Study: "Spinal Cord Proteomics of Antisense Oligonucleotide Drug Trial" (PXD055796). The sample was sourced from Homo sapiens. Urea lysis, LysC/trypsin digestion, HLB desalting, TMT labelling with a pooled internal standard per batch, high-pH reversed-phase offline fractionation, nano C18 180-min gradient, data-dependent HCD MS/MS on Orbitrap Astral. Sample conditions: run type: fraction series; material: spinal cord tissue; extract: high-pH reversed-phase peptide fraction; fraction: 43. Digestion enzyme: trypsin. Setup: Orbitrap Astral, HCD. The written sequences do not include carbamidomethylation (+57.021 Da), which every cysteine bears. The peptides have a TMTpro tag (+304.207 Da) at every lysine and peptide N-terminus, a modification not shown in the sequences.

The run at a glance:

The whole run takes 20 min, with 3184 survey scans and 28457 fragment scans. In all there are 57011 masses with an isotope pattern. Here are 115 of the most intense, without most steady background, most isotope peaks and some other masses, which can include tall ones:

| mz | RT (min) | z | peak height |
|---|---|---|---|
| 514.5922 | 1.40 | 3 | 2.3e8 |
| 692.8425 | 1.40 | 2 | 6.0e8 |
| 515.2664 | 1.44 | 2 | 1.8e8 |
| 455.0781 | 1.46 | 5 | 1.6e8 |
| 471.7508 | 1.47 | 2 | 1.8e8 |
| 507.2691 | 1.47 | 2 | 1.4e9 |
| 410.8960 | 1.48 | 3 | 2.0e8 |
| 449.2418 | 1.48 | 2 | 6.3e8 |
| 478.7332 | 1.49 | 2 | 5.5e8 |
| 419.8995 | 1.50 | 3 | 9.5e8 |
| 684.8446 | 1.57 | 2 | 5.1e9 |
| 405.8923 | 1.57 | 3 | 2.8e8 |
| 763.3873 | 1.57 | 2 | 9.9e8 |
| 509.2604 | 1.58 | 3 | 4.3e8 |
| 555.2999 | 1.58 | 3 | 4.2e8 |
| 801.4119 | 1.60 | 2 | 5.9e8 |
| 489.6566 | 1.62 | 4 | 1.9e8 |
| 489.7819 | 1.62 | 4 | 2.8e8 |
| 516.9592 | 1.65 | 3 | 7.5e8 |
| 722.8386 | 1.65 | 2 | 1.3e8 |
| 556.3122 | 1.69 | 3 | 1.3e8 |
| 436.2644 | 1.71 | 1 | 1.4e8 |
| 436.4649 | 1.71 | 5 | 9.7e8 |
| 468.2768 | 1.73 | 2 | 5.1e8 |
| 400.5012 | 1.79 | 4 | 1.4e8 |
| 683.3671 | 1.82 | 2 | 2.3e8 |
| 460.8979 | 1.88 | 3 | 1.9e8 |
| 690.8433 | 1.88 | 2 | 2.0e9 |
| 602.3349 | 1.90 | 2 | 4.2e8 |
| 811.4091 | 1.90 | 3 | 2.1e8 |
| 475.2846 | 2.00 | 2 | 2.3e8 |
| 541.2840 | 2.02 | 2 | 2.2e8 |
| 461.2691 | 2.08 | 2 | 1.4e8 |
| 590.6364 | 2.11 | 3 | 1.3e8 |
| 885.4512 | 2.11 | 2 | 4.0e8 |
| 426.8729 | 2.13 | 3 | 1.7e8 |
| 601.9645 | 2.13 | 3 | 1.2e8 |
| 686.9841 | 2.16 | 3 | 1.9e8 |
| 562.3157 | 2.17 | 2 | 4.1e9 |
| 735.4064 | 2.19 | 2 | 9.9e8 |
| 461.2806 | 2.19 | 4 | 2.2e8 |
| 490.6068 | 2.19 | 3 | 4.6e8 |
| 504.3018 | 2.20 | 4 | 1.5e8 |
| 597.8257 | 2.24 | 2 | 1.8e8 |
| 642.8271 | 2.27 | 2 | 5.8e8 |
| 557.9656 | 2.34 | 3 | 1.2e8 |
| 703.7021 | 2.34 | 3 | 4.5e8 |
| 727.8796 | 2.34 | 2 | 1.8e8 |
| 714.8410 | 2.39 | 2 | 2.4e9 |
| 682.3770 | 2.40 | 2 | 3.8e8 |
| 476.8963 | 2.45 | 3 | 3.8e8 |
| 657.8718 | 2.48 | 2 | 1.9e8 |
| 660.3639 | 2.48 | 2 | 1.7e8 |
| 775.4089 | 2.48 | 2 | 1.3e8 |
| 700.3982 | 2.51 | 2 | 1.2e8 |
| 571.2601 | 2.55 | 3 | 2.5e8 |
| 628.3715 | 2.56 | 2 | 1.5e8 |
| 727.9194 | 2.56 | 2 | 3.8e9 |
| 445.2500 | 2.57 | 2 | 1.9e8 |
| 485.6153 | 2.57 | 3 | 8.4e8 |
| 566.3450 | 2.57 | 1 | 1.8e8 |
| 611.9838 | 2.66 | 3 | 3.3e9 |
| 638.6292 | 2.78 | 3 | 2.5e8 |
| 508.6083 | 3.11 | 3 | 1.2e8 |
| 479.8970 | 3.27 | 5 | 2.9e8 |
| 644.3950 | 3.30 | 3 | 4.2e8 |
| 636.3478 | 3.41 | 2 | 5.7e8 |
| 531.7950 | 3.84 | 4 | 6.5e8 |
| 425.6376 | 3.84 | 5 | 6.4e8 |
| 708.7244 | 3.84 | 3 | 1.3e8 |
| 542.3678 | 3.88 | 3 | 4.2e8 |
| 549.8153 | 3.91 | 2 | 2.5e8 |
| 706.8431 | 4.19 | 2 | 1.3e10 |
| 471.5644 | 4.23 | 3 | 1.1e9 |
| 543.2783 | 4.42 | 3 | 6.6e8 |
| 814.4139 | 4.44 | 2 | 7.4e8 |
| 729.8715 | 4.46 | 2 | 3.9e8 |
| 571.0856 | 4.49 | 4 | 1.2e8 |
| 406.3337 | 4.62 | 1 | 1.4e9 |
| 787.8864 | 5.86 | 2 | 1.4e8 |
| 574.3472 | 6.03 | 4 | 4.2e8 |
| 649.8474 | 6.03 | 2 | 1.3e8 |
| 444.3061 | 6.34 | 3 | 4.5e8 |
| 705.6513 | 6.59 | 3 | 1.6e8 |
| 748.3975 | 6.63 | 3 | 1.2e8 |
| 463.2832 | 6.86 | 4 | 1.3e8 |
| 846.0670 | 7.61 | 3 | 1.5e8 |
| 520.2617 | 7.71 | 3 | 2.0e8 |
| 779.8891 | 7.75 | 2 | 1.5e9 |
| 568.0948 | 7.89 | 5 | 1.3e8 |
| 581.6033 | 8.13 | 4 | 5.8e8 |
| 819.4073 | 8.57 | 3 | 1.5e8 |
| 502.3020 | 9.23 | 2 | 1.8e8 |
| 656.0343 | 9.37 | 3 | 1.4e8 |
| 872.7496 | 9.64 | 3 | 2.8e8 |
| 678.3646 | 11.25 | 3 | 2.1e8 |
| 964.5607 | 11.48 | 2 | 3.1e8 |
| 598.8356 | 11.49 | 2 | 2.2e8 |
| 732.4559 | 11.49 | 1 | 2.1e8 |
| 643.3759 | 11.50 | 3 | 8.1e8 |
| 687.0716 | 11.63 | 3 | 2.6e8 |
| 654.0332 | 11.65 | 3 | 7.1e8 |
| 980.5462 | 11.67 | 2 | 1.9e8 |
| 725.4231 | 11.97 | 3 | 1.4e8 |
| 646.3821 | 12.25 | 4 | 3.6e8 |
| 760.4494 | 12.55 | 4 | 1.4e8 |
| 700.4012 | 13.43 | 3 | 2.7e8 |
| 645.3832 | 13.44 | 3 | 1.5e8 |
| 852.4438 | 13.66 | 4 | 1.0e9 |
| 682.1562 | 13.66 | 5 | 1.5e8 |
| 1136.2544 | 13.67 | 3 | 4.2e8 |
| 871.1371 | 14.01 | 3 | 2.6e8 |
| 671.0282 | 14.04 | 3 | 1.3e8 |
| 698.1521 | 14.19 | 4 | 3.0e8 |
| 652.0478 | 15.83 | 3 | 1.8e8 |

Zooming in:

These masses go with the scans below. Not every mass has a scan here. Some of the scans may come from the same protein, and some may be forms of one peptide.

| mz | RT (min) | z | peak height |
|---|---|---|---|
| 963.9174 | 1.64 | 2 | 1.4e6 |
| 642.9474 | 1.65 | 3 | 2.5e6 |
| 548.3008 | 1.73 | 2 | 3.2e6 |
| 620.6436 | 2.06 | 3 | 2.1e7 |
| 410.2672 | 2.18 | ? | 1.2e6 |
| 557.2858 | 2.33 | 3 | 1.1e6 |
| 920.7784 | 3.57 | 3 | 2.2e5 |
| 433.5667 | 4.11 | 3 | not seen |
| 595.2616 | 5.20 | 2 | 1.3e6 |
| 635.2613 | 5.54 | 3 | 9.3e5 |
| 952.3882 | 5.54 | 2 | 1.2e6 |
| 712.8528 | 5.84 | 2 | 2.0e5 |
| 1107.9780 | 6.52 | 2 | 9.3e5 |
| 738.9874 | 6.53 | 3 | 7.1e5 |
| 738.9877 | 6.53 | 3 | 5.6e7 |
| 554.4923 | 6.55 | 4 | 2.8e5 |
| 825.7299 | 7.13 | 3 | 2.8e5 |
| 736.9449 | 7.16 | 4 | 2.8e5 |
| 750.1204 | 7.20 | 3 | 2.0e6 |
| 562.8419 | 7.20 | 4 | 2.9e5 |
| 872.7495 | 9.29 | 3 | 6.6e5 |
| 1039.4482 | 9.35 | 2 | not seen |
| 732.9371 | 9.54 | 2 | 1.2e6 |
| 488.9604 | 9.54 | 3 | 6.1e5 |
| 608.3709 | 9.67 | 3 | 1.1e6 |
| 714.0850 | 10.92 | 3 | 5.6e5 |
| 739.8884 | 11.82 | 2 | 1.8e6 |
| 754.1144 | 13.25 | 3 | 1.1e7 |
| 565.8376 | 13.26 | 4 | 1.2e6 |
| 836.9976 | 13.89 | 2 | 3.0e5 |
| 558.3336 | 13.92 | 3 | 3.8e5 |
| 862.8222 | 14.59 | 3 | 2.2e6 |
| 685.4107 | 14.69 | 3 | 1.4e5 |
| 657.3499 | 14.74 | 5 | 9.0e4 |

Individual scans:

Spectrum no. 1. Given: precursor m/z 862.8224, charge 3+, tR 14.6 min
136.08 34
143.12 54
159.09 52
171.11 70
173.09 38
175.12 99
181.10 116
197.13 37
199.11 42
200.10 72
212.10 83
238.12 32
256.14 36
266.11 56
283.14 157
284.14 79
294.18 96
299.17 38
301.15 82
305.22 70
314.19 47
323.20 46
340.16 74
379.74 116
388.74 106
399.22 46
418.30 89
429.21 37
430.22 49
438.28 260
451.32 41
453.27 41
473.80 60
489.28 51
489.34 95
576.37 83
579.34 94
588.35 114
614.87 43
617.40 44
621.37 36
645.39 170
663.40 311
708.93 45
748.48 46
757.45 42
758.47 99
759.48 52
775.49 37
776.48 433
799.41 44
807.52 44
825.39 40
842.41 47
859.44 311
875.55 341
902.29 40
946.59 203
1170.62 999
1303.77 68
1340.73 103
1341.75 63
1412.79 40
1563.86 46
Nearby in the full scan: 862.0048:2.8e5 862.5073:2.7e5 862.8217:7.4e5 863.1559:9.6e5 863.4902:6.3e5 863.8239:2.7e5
Fragment matches: y1 +R 175.12; y5 489.28; y8 +PWS 859.44; y8^2 430.22; y11 +PTL 1170.62; y13 +GI 1340.73; b1 +I 418.30; b2 +A 489.34; b3 +S 576.37; b4 +S 663.40; b5 +I 776.48; b6 +V 875.55; b7 +A 946.59; b11 1303.77; y8-17 842.41; b4-18 645.39; b5-18 758.47; a5 748.48; VA-28 internal 143.12; VA internal 171.11; TA internal 173.09; PT-18 internal 181.10; PT internal 199.11; AQ internal 200.10; PW-28 internal 256.14; AQT-18 internal 283.14; PW internal 284.14; VAQ internal 299.17; AQT internal 301.15; imm(W) 159.09; tag ion 305.22
Sequences that fit:
1. IASSIVAQTAGIPTLPWSGSGLR [very high]

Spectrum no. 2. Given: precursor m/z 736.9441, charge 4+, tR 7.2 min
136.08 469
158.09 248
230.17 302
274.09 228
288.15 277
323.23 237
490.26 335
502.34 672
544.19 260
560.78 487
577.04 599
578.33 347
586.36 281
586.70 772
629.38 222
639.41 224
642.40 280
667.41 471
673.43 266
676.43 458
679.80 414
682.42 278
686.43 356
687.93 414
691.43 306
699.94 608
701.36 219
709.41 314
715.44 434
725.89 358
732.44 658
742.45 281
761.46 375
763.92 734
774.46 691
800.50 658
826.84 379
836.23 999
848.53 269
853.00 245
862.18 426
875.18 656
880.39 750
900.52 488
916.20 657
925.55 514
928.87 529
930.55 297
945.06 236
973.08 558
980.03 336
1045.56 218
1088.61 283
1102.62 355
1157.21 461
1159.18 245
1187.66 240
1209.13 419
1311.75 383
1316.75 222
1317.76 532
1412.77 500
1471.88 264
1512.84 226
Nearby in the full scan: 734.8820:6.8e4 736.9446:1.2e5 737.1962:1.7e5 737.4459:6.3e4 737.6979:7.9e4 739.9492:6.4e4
Fragment matches: y4 490.26; y8 900.52; y10 +ST 1088.61; y11 +V 1187.66; y13 +PQ 1412.77; b7^3 586.70; b10^3 +VST 682.42; b15^3 862.18; y1-17 158.09; p-18^4 732.44; imm(Y) 136.08
Sequences that fit:
1. YTKKVPQVSTPTLVEVSR [high]

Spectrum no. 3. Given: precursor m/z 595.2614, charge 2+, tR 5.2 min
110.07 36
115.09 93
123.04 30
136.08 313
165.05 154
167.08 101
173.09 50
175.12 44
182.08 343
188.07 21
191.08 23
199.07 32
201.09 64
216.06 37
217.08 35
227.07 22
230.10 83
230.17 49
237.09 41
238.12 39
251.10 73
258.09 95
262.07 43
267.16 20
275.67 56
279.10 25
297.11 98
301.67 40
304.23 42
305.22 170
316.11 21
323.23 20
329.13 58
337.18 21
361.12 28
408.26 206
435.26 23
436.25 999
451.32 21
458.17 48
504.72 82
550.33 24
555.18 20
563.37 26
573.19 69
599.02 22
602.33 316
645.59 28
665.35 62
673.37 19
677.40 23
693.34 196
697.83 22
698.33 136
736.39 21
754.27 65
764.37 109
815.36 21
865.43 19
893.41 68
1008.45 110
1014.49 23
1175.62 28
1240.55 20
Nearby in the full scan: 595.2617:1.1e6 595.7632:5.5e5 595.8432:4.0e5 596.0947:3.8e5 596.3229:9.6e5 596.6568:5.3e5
Fragment matches: y1 +Y 182.08; y2 +D 297.11; y6 754.27; b1 +M 436.25; b3 +PC 693.34; b4 +A 764.37; b5 +E 893.41; b6 +D 1008.45; y2-18 279.10; a1 408.26; a3 665.35; AE-28 internal 173.09; AE internal 201.09; PC-28 internal 230.10; PC internal 258.09; AED internal 316.11; PCA internal 329.13; CAE internal 361.12; PCAE internal 458.17; PCAED internal 573.19; imm(Y) 136.08; tag ion 305.22
Sequences that fit:
1. MPCAEDY [high]

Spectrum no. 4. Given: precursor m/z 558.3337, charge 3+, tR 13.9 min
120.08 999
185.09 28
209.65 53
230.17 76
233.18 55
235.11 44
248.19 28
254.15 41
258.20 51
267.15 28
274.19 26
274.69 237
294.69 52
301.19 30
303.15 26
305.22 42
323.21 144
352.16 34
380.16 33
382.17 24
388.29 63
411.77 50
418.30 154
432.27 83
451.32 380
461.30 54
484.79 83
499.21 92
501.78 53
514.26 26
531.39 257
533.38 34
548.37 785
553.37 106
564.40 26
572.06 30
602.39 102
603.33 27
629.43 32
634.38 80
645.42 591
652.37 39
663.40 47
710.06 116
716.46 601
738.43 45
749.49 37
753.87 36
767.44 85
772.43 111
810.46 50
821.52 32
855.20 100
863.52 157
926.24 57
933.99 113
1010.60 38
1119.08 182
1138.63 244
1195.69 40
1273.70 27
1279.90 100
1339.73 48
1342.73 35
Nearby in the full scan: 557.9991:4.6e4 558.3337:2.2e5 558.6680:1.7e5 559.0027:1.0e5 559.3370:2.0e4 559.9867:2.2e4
Fragment matches: y1 +K 451.32; y2 +P 548.37; y2^2 274.69; y3 +D 663.40; y4 +F 810.46; b1 +L 418.30; b2 +L 531.39; b3 +N 645.42; b4 +A 716.46; b5 +F 863.52; b6 +F 1010.60; imm(F) 120.08; tag ion 305.22
Sequences that fit:
1. LLNAFFDPK [very high]

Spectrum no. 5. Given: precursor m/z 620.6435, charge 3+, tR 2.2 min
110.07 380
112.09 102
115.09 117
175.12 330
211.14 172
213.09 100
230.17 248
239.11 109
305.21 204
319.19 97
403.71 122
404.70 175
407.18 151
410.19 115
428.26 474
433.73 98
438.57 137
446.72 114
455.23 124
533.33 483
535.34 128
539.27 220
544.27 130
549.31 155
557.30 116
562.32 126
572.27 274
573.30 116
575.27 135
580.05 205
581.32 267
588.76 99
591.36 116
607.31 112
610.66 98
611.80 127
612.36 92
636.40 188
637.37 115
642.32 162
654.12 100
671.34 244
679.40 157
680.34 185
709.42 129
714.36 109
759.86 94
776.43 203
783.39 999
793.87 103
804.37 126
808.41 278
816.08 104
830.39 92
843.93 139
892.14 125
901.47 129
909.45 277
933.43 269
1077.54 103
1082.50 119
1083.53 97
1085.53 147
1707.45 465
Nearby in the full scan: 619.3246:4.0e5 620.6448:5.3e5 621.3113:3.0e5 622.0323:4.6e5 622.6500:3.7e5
Fragment matches: y1 +R 175.12; y4 +PGV 428.26; y5 +E 557.30; y6 +N 671.34; y7 +H 808.41; y7^2 404.70; y8 +T 909.45; y8^2 455.23; y10 +PA 1077.54; y10^2 539.27; b2 +FE 581.32; b4 +SD 783.39; b12^2 793.87; imm(H) 110.07; imm(R-17) 112.09; tag ion 305.21
Sequences that fit:
1. FESDPATHNEPGVR [very high]

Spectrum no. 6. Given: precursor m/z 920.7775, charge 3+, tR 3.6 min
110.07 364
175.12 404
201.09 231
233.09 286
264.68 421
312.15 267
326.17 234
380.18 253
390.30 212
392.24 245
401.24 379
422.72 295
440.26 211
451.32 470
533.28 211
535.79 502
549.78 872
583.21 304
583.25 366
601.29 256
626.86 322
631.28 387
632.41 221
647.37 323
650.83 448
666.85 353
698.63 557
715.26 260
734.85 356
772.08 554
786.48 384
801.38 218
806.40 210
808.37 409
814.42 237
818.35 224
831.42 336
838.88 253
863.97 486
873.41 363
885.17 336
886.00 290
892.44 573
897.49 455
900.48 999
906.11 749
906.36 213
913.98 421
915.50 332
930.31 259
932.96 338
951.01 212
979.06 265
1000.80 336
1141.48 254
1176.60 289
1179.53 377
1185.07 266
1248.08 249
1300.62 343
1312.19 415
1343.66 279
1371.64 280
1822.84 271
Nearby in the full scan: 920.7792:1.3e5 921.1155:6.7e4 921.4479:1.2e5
Fragment matches: y1 +K 451.32; y4 +TSF 786.48; y5 +E 915.50; b7^2 549.78; b9 +SD 1300.62; b10 +A 1371.64; b11^2 +P 734.85; b12^2 +M(ox) 808.37; y5-18 897.49; a3 632.41; a10 1343.66; imm(H) 110.07
Sequences that fit:
1. QNLEGDHSDAPM(ox)ETETSFK [high]

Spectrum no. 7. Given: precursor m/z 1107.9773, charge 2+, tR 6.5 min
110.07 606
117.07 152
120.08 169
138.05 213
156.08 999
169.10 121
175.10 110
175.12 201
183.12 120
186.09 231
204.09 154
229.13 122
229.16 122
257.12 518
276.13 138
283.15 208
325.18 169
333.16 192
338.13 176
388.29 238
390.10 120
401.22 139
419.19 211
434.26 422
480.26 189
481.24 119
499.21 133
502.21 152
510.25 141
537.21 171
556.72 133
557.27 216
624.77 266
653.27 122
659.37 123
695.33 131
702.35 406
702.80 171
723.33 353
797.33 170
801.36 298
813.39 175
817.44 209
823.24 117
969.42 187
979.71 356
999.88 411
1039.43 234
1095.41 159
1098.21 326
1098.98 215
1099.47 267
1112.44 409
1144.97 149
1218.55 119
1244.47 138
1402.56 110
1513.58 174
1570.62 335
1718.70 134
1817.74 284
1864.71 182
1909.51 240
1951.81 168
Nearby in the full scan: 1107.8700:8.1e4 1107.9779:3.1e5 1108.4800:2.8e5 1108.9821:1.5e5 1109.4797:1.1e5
Fragment matches: y1 +H 156.08; y2 +T 257.12; y6 702.35; y10 1218.55; b1 +E 434.26; b3 +CE 723.33; b6 +NCD 1112.44; b9 +CLQ 1513.58; b10 +G 1570.62; y4-18 480.26; y4-17 481.24; y7-17 813.39; b6-17 1095.41; a3 695.33; p-18^2 1098.98; p-17^2 1099.47; FQ internal 276.13; QGF internal 333.16; NCD internal 390.10; imm(H) 110.07; imm(F) 120.08
Sequences that fit:
1. ECENCDCLQGFQLTH [very high]

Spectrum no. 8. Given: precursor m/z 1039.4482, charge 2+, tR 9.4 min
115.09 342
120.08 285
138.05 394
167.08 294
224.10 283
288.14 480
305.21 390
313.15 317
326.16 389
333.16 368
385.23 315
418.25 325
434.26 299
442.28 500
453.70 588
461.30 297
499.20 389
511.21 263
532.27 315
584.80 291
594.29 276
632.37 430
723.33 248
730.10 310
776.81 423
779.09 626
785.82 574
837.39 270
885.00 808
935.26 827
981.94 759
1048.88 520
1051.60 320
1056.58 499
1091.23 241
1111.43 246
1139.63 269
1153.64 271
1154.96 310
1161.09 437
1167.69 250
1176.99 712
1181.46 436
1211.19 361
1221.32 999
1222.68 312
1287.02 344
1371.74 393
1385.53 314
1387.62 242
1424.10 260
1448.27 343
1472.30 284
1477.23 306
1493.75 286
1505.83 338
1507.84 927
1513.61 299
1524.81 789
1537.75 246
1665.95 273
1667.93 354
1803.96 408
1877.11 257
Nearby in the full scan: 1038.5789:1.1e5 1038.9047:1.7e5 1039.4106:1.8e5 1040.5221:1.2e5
Relative to scan 7, this peptide measures about 137.06 Da lighter. The peaks in common include that scan's b1, b3 and b9.
Fragment matches: b1 +E 434.26; b2 +C 594.29; b3 +E 723.33; b4 +N 837.39; b8 1385.53; b9 +Q 1513.61; imm(F) 120.08; tag ion 305.21
Sequences that fit:
1. ECENCDCLQGFQLT [moderate]

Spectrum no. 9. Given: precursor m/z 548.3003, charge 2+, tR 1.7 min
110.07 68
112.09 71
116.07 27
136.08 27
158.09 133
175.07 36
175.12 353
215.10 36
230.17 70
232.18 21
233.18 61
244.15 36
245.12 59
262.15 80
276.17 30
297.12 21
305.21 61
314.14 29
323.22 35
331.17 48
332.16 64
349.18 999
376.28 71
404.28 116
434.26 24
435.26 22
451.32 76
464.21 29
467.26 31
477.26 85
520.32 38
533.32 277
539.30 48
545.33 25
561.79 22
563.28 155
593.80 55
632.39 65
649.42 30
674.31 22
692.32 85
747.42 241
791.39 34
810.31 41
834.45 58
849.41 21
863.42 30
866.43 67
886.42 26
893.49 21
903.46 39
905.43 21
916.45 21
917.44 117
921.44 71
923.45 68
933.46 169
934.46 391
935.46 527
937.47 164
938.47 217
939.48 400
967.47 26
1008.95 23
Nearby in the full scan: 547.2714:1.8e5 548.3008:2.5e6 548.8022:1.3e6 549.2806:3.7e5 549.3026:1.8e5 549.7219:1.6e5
Fragment matches: y1 +R 175.12; y2 +S 262.15; y3 +S 349.18; y4 +D 464.21; y5 +V 563.28; y6 +E 692.32; b1 +V 404.28; b2 +E 533.32; b3 +V 632.39; b4 +D 747.42; b5 +S 834.45; y1-17 158.09; y2-17 245.12; y3-18 331.17; y3-17 332.16; y6-18 674.31; a1 376.28; p-18^2 539.30; SS internal 175.07; VD internal 215.10; imm(R-17) 112.09; tag ion 305.21
Sequences that fit:
1. VEVDSSR [very high]

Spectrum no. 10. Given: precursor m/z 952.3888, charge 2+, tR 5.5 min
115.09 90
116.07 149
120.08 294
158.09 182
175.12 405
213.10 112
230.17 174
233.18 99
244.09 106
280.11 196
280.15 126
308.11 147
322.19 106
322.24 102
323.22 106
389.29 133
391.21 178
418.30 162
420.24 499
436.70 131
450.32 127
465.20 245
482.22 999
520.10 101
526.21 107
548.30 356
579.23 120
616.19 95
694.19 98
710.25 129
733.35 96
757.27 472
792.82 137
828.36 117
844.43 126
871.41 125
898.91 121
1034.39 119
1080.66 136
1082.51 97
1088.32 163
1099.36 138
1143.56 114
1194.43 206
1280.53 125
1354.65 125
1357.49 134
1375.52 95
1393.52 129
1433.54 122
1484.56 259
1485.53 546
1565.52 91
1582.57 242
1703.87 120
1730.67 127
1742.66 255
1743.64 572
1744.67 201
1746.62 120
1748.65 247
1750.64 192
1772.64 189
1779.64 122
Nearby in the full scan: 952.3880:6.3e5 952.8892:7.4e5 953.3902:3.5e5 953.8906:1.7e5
Fragment matches: y1 +R 175.12; y2 +F 322.19; y3 +C 482.22; y5 +CD 757.27; y10 1484.56; b1 +D 420.24; b2 +Q 548.30; b4 +YC 871.41; b9 1582.57; y1-17 158.09; y3-17 465.20; y4-18 579.23; imm(F) 120.08
Sequences that fit:
1. DQYCFECDCFR [very high]

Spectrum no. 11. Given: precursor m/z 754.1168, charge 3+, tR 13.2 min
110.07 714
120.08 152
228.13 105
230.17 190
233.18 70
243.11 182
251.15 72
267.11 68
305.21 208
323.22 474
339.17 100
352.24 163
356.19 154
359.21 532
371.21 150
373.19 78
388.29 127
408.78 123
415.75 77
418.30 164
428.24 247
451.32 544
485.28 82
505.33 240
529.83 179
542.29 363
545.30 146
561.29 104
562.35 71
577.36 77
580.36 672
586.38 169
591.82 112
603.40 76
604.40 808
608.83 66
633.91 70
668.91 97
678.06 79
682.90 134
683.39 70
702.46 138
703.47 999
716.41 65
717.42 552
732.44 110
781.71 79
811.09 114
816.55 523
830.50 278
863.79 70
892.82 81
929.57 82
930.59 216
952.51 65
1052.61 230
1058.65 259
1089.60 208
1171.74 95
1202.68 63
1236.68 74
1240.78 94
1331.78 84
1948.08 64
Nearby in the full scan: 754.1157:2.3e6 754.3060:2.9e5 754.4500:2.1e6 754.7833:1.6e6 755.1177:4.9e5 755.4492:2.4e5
Fragment matches: y1 +K 451.32; y2 +E 580.36; y3 +H 717.42; y3^2 359.21; y4 +L 830.50; y4^2 415.75; y5 +V 929.57; y6 +C 1089.60; y6^2 545.30; y7 +L 1202.68; b1 +L 418.30; b2 +S 505.33; b3 +V 604.40; b4 +V 703.47; b5 +L 816.55; b6 +N 930.59; b7 +Q 1058.65; b8 +L 1171.74; b9 +C 1331.78; y2-18 562.35; b3-18 586.38; LN internal 228.13; NQ internal 243.11; LH internal 251.15; HE internal 267.11; LNQ internal 356.19; LCV internal 373.19; imm(H) 110.07; tag ion 305.21
Sequences that fit:
1. LSVVLNQLCVLHEK [very high]

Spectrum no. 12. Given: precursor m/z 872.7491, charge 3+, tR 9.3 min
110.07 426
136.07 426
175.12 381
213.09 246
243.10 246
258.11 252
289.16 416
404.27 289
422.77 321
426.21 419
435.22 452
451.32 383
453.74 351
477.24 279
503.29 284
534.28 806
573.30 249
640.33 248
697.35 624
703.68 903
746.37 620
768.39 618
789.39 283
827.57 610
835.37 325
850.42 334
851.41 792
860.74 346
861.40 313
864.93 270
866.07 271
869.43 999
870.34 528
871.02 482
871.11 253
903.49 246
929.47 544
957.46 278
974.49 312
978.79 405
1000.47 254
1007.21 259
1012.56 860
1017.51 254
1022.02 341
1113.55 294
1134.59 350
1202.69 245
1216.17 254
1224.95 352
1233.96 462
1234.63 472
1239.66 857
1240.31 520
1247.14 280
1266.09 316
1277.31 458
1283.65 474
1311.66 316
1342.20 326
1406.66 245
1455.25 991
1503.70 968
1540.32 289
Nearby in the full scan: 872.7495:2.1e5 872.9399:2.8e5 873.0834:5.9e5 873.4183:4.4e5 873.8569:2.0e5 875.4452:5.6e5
Fragment matches: y1 +R 175.12; y2 +N 289.16; y4 +TI 503.29; y6 +QD 746.37; y7 +D 861.40; y8 +I 974.49; y13 1503.70; b2 +ND 534.28; b3 +Y 697.35; b4 +A 768.39; b5 +T 869.43; b6 +M 1000.47; b7 +L 1113.55; y8-17 957.46; b5-18 851.41; imm(Y) 136.07
Sequences that fit:
1. NDYATMLPDSTEIDQDTINR [very high]

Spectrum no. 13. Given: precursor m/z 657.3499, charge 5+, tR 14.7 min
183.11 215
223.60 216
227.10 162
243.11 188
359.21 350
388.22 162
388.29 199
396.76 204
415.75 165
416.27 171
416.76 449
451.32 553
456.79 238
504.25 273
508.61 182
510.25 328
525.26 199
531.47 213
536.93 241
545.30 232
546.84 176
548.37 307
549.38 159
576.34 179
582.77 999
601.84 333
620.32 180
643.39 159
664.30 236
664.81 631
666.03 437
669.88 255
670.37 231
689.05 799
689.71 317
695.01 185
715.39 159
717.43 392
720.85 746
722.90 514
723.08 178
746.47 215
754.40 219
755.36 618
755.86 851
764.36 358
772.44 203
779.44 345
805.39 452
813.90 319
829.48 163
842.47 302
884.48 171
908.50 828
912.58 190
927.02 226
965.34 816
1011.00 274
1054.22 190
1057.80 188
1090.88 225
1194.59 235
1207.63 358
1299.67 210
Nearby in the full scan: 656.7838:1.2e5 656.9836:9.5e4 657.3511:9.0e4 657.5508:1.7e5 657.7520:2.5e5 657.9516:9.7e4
Against scan 11, this peptide measures about 1022.38 Da heavier. The peaks in common include that scan's y1, y3, y3^2, y4^2 and y6^2.
Fragment matches: y1 +K 451.32; y3 +HE 717.43; y3^2 359.21; y4^2 +L 415.75; y6^2 +CV 545.30; y7^2 +L 601.84; y9^2 +NQ 722.90; y10^2 +L 779.44; b6^2 525.26; b7^2 +D 582.77; b8^2 +Y 664.30; b9^2 +L 720.85; b10^2 +S 764.36; b11^2 +V 813.90; b10-18^2 755.36; b10-17^2 755.86; b11-17^2 805.39; CVLH internal 510.25
Sequences that fit:
1. RMPCAEDYLSVVLNQLCVLHEK [very high]

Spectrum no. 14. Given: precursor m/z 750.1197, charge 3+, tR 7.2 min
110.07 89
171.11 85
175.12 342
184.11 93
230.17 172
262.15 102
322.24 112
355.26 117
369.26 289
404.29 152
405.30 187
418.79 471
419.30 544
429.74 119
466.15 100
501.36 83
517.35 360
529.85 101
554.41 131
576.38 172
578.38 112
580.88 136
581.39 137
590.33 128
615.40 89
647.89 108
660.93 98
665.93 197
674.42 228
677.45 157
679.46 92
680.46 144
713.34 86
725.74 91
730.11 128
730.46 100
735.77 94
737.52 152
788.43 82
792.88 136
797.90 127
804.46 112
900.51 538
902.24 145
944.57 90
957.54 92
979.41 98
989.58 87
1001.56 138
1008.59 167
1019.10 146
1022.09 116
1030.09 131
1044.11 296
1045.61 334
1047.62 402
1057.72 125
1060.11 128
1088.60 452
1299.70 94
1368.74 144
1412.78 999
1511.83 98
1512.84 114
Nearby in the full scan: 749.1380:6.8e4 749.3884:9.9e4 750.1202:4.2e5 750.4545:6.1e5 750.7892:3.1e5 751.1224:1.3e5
Compared with scan 2, this peptide measures about 696.41 Da lighter. Shared peaks include scan 2's y8, y10 and y13.
Fragment matches: y1 +R 175.12; y2 +S 262.15; y8 900.51; y9 +T 1001.56; y10 +S 1088.60; y13 +PQV 1412.78; y14 +V 1511.83; b1 +K 737.52; b1^2 369.26; b2^2 +V 418.79; b5^2 +PQV 580.88; b12^2 944.57; b6-18^2 615.40; b7-18^2 665.93; y14 M+1 1512.84
Sequences that fit:
1. KVPQVSTPTLVEVSR [very high]

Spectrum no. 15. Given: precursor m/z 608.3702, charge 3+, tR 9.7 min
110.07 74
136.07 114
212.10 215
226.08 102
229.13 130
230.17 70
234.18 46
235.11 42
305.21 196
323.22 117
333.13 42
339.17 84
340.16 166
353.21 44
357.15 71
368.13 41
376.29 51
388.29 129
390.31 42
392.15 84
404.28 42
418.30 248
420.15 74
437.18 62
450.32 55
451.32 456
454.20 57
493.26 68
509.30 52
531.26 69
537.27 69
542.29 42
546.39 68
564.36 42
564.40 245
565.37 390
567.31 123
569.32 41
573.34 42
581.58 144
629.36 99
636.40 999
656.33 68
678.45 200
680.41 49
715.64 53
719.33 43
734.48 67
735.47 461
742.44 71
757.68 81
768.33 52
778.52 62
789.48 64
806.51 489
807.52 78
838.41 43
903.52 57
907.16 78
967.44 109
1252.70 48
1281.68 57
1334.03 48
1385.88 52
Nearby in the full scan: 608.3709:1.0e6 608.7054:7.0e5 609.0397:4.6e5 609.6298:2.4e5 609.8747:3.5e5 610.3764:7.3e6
Fragment matches: y1 +K 451.32; y2 +L 564.40; y3 +N 678.45; y6^2 +PNQ 509.30; b1 +L 418.30; b2 +F 565.37; b3 +A 636.40; b4 +V 735.47; b5 +A 806.51; y2-18 546.39; y4-17 789.48; y5-17 903.52; a1 390.31; a5 778.52; PN internal 212.10; PNQ internal 340.16; NQN internal 357.15; PNQN internal 454.20; tag ion 305.21
Sequences that fit:
1. LFAVAPNQNLK [very high]

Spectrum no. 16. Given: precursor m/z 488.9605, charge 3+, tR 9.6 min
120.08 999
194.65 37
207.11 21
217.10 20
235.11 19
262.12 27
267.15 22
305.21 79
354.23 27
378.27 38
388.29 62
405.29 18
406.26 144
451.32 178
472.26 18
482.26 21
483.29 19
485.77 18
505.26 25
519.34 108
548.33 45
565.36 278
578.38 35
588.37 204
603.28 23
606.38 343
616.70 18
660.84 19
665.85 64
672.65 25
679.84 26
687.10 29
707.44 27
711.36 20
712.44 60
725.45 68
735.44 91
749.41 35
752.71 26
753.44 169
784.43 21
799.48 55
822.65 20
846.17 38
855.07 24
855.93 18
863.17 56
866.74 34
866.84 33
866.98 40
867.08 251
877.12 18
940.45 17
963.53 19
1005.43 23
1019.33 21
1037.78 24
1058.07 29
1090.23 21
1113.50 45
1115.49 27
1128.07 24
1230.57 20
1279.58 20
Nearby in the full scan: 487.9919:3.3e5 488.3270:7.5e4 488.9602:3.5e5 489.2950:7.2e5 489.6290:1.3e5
Fragment matches: y1 +K 451.32; y2 +N 565.36; y3 +F 712.44; b1 +T 406.26; b2 +L 519.34; b3 +S 606.38; b4 +F 753.44; y2-17 548.33; b3-18 588.37; b4-18 735.44; a1 378.27; a3 578.38; a4 725.45; p-17^3 483.29; SF-28 internal 207.11; SF-18 internal 217.10; SF internal 235.11; imm(F) 120.08; tag ion 305.21
Sequences that fit:
1. TLSFFNK [very high]

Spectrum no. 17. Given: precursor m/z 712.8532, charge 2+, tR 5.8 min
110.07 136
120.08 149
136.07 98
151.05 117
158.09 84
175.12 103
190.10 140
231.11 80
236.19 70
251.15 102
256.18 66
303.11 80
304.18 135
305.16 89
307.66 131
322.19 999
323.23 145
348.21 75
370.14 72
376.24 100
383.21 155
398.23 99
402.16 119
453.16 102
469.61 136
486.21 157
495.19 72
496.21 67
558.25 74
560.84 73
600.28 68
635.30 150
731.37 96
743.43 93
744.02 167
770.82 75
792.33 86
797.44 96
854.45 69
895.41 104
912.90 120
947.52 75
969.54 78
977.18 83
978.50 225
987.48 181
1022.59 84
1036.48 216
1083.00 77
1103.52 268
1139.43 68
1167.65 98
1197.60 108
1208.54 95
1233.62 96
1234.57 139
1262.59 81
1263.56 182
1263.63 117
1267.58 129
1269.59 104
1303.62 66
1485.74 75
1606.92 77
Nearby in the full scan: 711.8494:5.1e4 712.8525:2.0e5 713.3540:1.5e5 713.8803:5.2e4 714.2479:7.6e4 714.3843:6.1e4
Fragment matches: y1 +R 175.12; y2 +F 322.19; y4 +YD 600.28; b6 1103.52; y1-17 158.09; y2-18 304.18; y2-17 305.16; imm(F) 120.08; imm(Y) 136.07
Sequences that fit:
1. EEYVYDFR [low]

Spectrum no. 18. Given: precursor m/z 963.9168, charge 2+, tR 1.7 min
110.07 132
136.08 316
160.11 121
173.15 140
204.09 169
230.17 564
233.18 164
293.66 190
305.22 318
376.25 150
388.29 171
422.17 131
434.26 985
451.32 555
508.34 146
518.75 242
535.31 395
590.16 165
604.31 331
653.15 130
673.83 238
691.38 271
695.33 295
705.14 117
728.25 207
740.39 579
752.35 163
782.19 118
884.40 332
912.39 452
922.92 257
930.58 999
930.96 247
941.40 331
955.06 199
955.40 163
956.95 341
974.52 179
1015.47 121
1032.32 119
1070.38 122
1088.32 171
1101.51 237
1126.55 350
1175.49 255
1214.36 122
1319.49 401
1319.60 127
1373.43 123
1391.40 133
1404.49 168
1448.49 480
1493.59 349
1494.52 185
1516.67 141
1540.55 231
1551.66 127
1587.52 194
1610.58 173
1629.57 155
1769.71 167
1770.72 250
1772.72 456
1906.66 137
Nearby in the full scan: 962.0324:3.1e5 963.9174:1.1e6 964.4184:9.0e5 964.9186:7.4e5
Fragment matches: y1 +K 451.32; y3 +CE 740.39; y5 +CD 1015.47; y6 +C 1175.49; y9 +TCG 1493.59; b1 +E 434.26; b2 +T 535.31; b3 +C 695.33; b4 +G 752.35; b5 +C 912.39; p-17^2 955.40; tag ion 305.22
Sequences that fit:
1. ETCGCCDCEK [very high]

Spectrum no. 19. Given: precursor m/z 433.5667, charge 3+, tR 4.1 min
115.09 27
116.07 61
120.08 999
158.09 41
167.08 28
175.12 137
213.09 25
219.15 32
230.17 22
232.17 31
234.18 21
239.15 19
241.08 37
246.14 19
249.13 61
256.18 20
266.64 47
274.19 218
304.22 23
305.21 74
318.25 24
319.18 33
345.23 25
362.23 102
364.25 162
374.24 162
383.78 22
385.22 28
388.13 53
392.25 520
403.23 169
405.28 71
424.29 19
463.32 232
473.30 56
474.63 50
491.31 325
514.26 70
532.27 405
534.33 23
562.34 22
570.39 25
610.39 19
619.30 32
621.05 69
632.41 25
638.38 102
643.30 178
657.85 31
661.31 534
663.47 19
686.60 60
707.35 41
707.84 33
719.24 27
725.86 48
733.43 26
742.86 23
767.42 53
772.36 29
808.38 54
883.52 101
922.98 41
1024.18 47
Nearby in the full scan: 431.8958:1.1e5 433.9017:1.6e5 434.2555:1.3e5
Fragment matches: y1 +R 175.12; y2 +V 274.19; y3 +E 403.23; y4 +E 532.27; y4^2 266.64; y5 +E 661.31; y6 +F 808.38; b1 +S 392.25; b2 +V 491.31; b3 +F 638.38; b4 +E 767.42; y1-17 158.09; y2-18 256.18; y3-18 385.22; y4-18 514.26; y5-18 643.30; b2-18 473.30; a1 364.25; a2 463.32; a3 610.39; EEE internal 388.13; imm(F) 120.08; tag ion 305.21
Sequences that fit:
1. SVFEEEVR [very high]

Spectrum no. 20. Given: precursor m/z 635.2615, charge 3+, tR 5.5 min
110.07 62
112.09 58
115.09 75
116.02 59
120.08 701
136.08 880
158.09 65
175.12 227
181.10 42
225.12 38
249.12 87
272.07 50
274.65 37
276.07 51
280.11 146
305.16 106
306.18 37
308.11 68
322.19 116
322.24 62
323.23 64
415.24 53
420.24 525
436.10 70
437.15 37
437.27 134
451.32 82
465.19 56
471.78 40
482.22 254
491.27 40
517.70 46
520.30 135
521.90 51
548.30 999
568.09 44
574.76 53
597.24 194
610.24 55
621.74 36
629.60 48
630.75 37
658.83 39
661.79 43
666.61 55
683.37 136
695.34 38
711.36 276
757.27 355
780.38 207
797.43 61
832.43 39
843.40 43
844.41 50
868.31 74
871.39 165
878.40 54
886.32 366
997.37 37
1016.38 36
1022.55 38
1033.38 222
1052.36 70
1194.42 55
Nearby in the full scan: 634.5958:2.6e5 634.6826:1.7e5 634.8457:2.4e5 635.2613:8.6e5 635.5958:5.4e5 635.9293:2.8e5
The same neutral mass as scan 10, at another charge and at about the same time. Recurring here: that scan's b1, b2, b4, y1, y2, y3 and y5.
Fragment matches: y1 +R 175.12; y2 +F 322.19; y3 +C 482.22; y4 +D 597.24; y5 +C 757.27; y6 +E 886.32; y7 +F 1033.38; b1 +D 420.24; b2 +Q 548.30; b3 +Y 711.36; b4 +C 871.39; y1-17 158.09; y2-17 305.16; y3-17 465.19; y6-18 868.31; a2 520.30; a3 683.37; a4 843.40; CD internal 276.07; CF-28 internal 280.11; CF internal 308.11; CDC internal 436.10; imm(R-17) 112.09; imm(F) 120.08; imm(Y) 136.08
Sequences that fit:
1. DQYCFECDCFR [very high]

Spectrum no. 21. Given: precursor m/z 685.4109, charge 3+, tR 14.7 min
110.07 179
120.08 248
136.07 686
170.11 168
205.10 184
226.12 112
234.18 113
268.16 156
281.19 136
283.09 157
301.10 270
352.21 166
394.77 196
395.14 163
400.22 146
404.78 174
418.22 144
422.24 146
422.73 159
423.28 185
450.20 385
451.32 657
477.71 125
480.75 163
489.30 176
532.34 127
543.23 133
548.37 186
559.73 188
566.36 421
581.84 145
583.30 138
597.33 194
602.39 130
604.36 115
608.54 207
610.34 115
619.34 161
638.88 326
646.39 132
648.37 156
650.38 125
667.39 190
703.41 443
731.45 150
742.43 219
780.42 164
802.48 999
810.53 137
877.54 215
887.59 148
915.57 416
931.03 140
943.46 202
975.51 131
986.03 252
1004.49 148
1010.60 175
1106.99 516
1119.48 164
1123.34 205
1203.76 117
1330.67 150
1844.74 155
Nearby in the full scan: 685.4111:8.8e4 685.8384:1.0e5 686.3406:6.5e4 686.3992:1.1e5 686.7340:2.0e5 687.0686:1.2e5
Fragment matches: y1 +K 451.32; y2 +D 566.36; y3 +T 667.39; y5 +PL 877.54; b3 +PLM 646.39; b4 +G 703.41; b5 +V 802.48; b6 +I 915.57; y3-17 650.38; imm(Y) 136.07
Sequences that fit:
1. PLMGVIYVPLTDK [very high]

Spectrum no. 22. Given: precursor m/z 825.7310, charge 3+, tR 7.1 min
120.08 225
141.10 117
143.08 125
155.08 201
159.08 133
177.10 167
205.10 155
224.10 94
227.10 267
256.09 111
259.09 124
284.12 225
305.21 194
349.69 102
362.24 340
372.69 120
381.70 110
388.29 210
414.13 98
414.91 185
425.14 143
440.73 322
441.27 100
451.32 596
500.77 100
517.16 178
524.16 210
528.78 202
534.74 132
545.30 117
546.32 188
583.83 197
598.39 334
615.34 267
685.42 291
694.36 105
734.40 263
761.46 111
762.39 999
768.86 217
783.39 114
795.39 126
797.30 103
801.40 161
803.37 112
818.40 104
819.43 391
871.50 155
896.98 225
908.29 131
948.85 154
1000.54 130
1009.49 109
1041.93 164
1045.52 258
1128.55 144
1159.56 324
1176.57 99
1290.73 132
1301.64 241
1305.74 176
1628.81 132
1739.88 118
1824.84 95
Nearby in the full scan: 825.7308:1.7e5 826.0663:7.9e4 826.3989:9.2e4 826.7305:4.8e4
Fragment matches: y1 +K 451.32; y2 +F 598.39; y5 +GFS(-h2o) 871.50; y6 +E 1000.54; y6^2 500.77; y9 +EDG 1301.64; b1 +G 362.24; b3 +PS 546.32; b5 +SE 762.39; b6 +G 819.43; b8 +PE 1045.52; y14-18 1824.84; b4-18 615.34; b6-18 801.40; a5 734.40; EGP internal 284.12; imm(F) 120.08; tag ion 305.21
Sequences that fit:
1. GPSSEGPEEEDGEGFS(-h2o)FK [very low]
2. GPSSEGPEEEDGE(-h2o)GFSFK [very low]
3. GPSSEGPEEED(-h2o)GEGFSFK [very low]
4. GPSSEGPEEE(-h2o)DGEGFSFK [very low]
Positional isomers that this scan does not fully resolve.

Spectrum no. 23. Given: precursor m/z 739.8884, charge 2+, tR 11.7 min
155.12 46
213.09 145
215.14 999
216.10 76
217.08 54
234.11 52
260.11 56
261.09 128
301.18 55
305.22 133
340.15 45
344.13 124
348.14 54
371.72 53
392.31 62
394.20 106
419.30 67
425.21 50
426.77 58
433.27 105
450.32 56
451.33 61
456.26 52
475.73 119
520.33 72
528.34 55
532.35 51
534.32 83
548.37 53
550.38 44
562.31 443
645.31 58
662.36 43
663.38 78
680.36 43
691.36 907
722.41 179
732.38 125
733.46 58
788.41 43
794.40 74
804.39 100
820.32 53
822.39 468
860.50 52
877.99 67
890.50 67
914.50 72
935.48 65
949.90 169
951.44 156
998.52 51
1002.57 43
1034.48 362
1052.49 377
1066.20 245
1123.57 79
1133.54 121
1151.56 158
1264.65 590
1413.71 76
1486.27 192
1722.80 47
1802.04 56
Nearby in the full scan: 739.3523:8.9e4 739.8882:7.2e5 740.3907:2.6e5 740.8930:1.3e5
Fragment matches: y2 +PV 215.14; y5 +TVI 528.34; y7 +ME 788.41; b2 +GA 433.27; b3 +E 562.31; b4 +E 691.36; b5 +M 822.39; b6 +E 951.44; b7 +T 1052.49; b8 +V 1151.56; b9 +I 1264.65; b5-18 804.39; b7-18 1034.48; b8-18 1133.54; a3 534.32; a5 794.40; EM internal 261.09; tag ion 305.22
Sequences that fit:
1. GAEEMETVIPV [very high]

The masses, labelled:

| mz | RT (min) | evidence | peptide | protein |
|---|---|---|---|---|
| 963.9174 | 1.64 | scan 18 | ETCGCCDCEK | COL6A2 |
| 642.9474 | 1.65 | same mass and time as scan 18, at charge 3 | ETCGCCDCEK | COL6A2 |
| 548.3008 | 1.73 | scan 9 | VEVDSSR | LMNB2 |
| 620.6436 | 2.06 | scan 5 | FESDPATHNEPGVR | SEPTIN11 |
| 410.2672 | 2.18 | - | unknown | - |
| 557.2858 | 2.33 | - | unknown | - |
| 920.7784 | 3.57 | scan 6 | QNLEGDHSDAPM(ox)ETETSFK | HSPA4L |
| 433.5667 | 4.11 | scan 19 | SVFEEEVR | LMNB2 |
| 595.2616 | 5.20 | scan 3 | MPCAEDY | ALB |
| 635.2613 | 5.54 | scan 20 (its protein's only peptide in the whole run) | DQYCFECDCFR | SMYD3 (rests on one peptide) |
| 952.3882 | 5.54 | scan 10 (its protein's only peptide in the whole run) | DQYCFECDCFR | SMYD3 (rests on one peptide) |
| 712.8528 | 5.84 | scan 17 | EEYVYDFR (uncertain) | HSPA4L, if the peptide is right |
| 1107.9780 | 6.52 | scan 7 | ECENCDCLQGFQLTH | TUBB3 |
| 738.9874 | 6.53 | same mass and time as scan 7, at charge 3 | ECENCDCLQGFQLTH | TUBB3 |
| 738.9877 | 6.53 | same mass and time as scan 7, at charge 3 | ECENCDCLQGFQLTH | TUBB3 |
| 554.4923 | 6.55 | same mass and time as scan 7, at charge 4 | ECENCDCLQGFQLTH | TUBB3 |
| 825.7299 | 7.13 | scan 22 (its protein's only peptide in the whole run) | GPSSEGPEEEDGEGFS(-h2o)FK (only a guess) | MXRA7, if the peptide is right (rests on one peptide) |
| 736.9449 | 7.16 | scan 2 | YTKKVPQVSTPTLVEVSR | ALB |
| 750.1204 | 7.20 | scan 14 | KVPQVSTPTLVEVSR | ALB |
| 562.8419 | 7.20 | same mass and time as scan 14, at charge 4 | KVPQVSTPTLVEVSR | ALB |
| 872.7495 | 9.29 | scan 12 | NDYATMLPDSTEIDQDTINR | COL6A2 |
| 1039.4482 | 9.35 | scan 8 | ECENCDCLQGFQLT (uncertain) | TUBB3, if the peptide is right |
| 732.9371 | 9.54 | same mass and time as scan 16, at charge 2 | TLSFFNK | COL12A1 |
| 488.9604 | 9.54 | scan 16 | TLSFFNK | COL12A1 |
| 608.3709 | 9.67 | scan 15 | LFAVAPNQNLK | COL6A2 |
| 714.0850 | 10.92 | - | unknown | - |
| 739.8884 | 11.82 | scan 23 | GAEEMETVIPV | PARK7 |
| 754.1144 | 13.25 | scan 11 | LSVVLNQLCVLHEK | ALB |
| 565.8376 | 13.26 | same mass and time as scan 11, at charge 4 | LSVVLNQLCVLHEK | ALB |
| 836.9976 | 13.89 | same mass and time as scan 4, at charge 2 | LLNAFFDPK | OPHN1 |
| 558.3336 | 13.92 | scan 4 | LLNAFFDPK | OPHN1 |
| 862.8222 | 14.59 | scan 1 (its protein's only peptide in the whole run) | IASSIVAQTAGIPTLPWSGSGLR | ACACA (rests on one peptide) |
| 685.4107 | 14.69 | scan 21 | PLMGVIYVPLTDK | PCMT1 |
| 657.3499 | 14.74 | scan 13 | RMPCAEDYLSVVLNQLCVLHEK | ALB |

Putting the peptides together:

- Scans 2, 3, 11, 13 and 14: 5 peptides of Albumin (ALB, P02768). These scans cover residues 435-452 and 469-490 of its 609 residues.
- Scans 9 and 19: 2 peptides of Lamin-B2 (LMNB2, Q03252). These scans cover residues 224-231 and 242-248 of its 620 residues.
- Scans 12, 15 and 18: 3 peptides of Collagen alpha-2(VI) chain (COL6A2, P12110). These scans cover residues 187-197, 214-233 and 600-609 of its 1019 residues.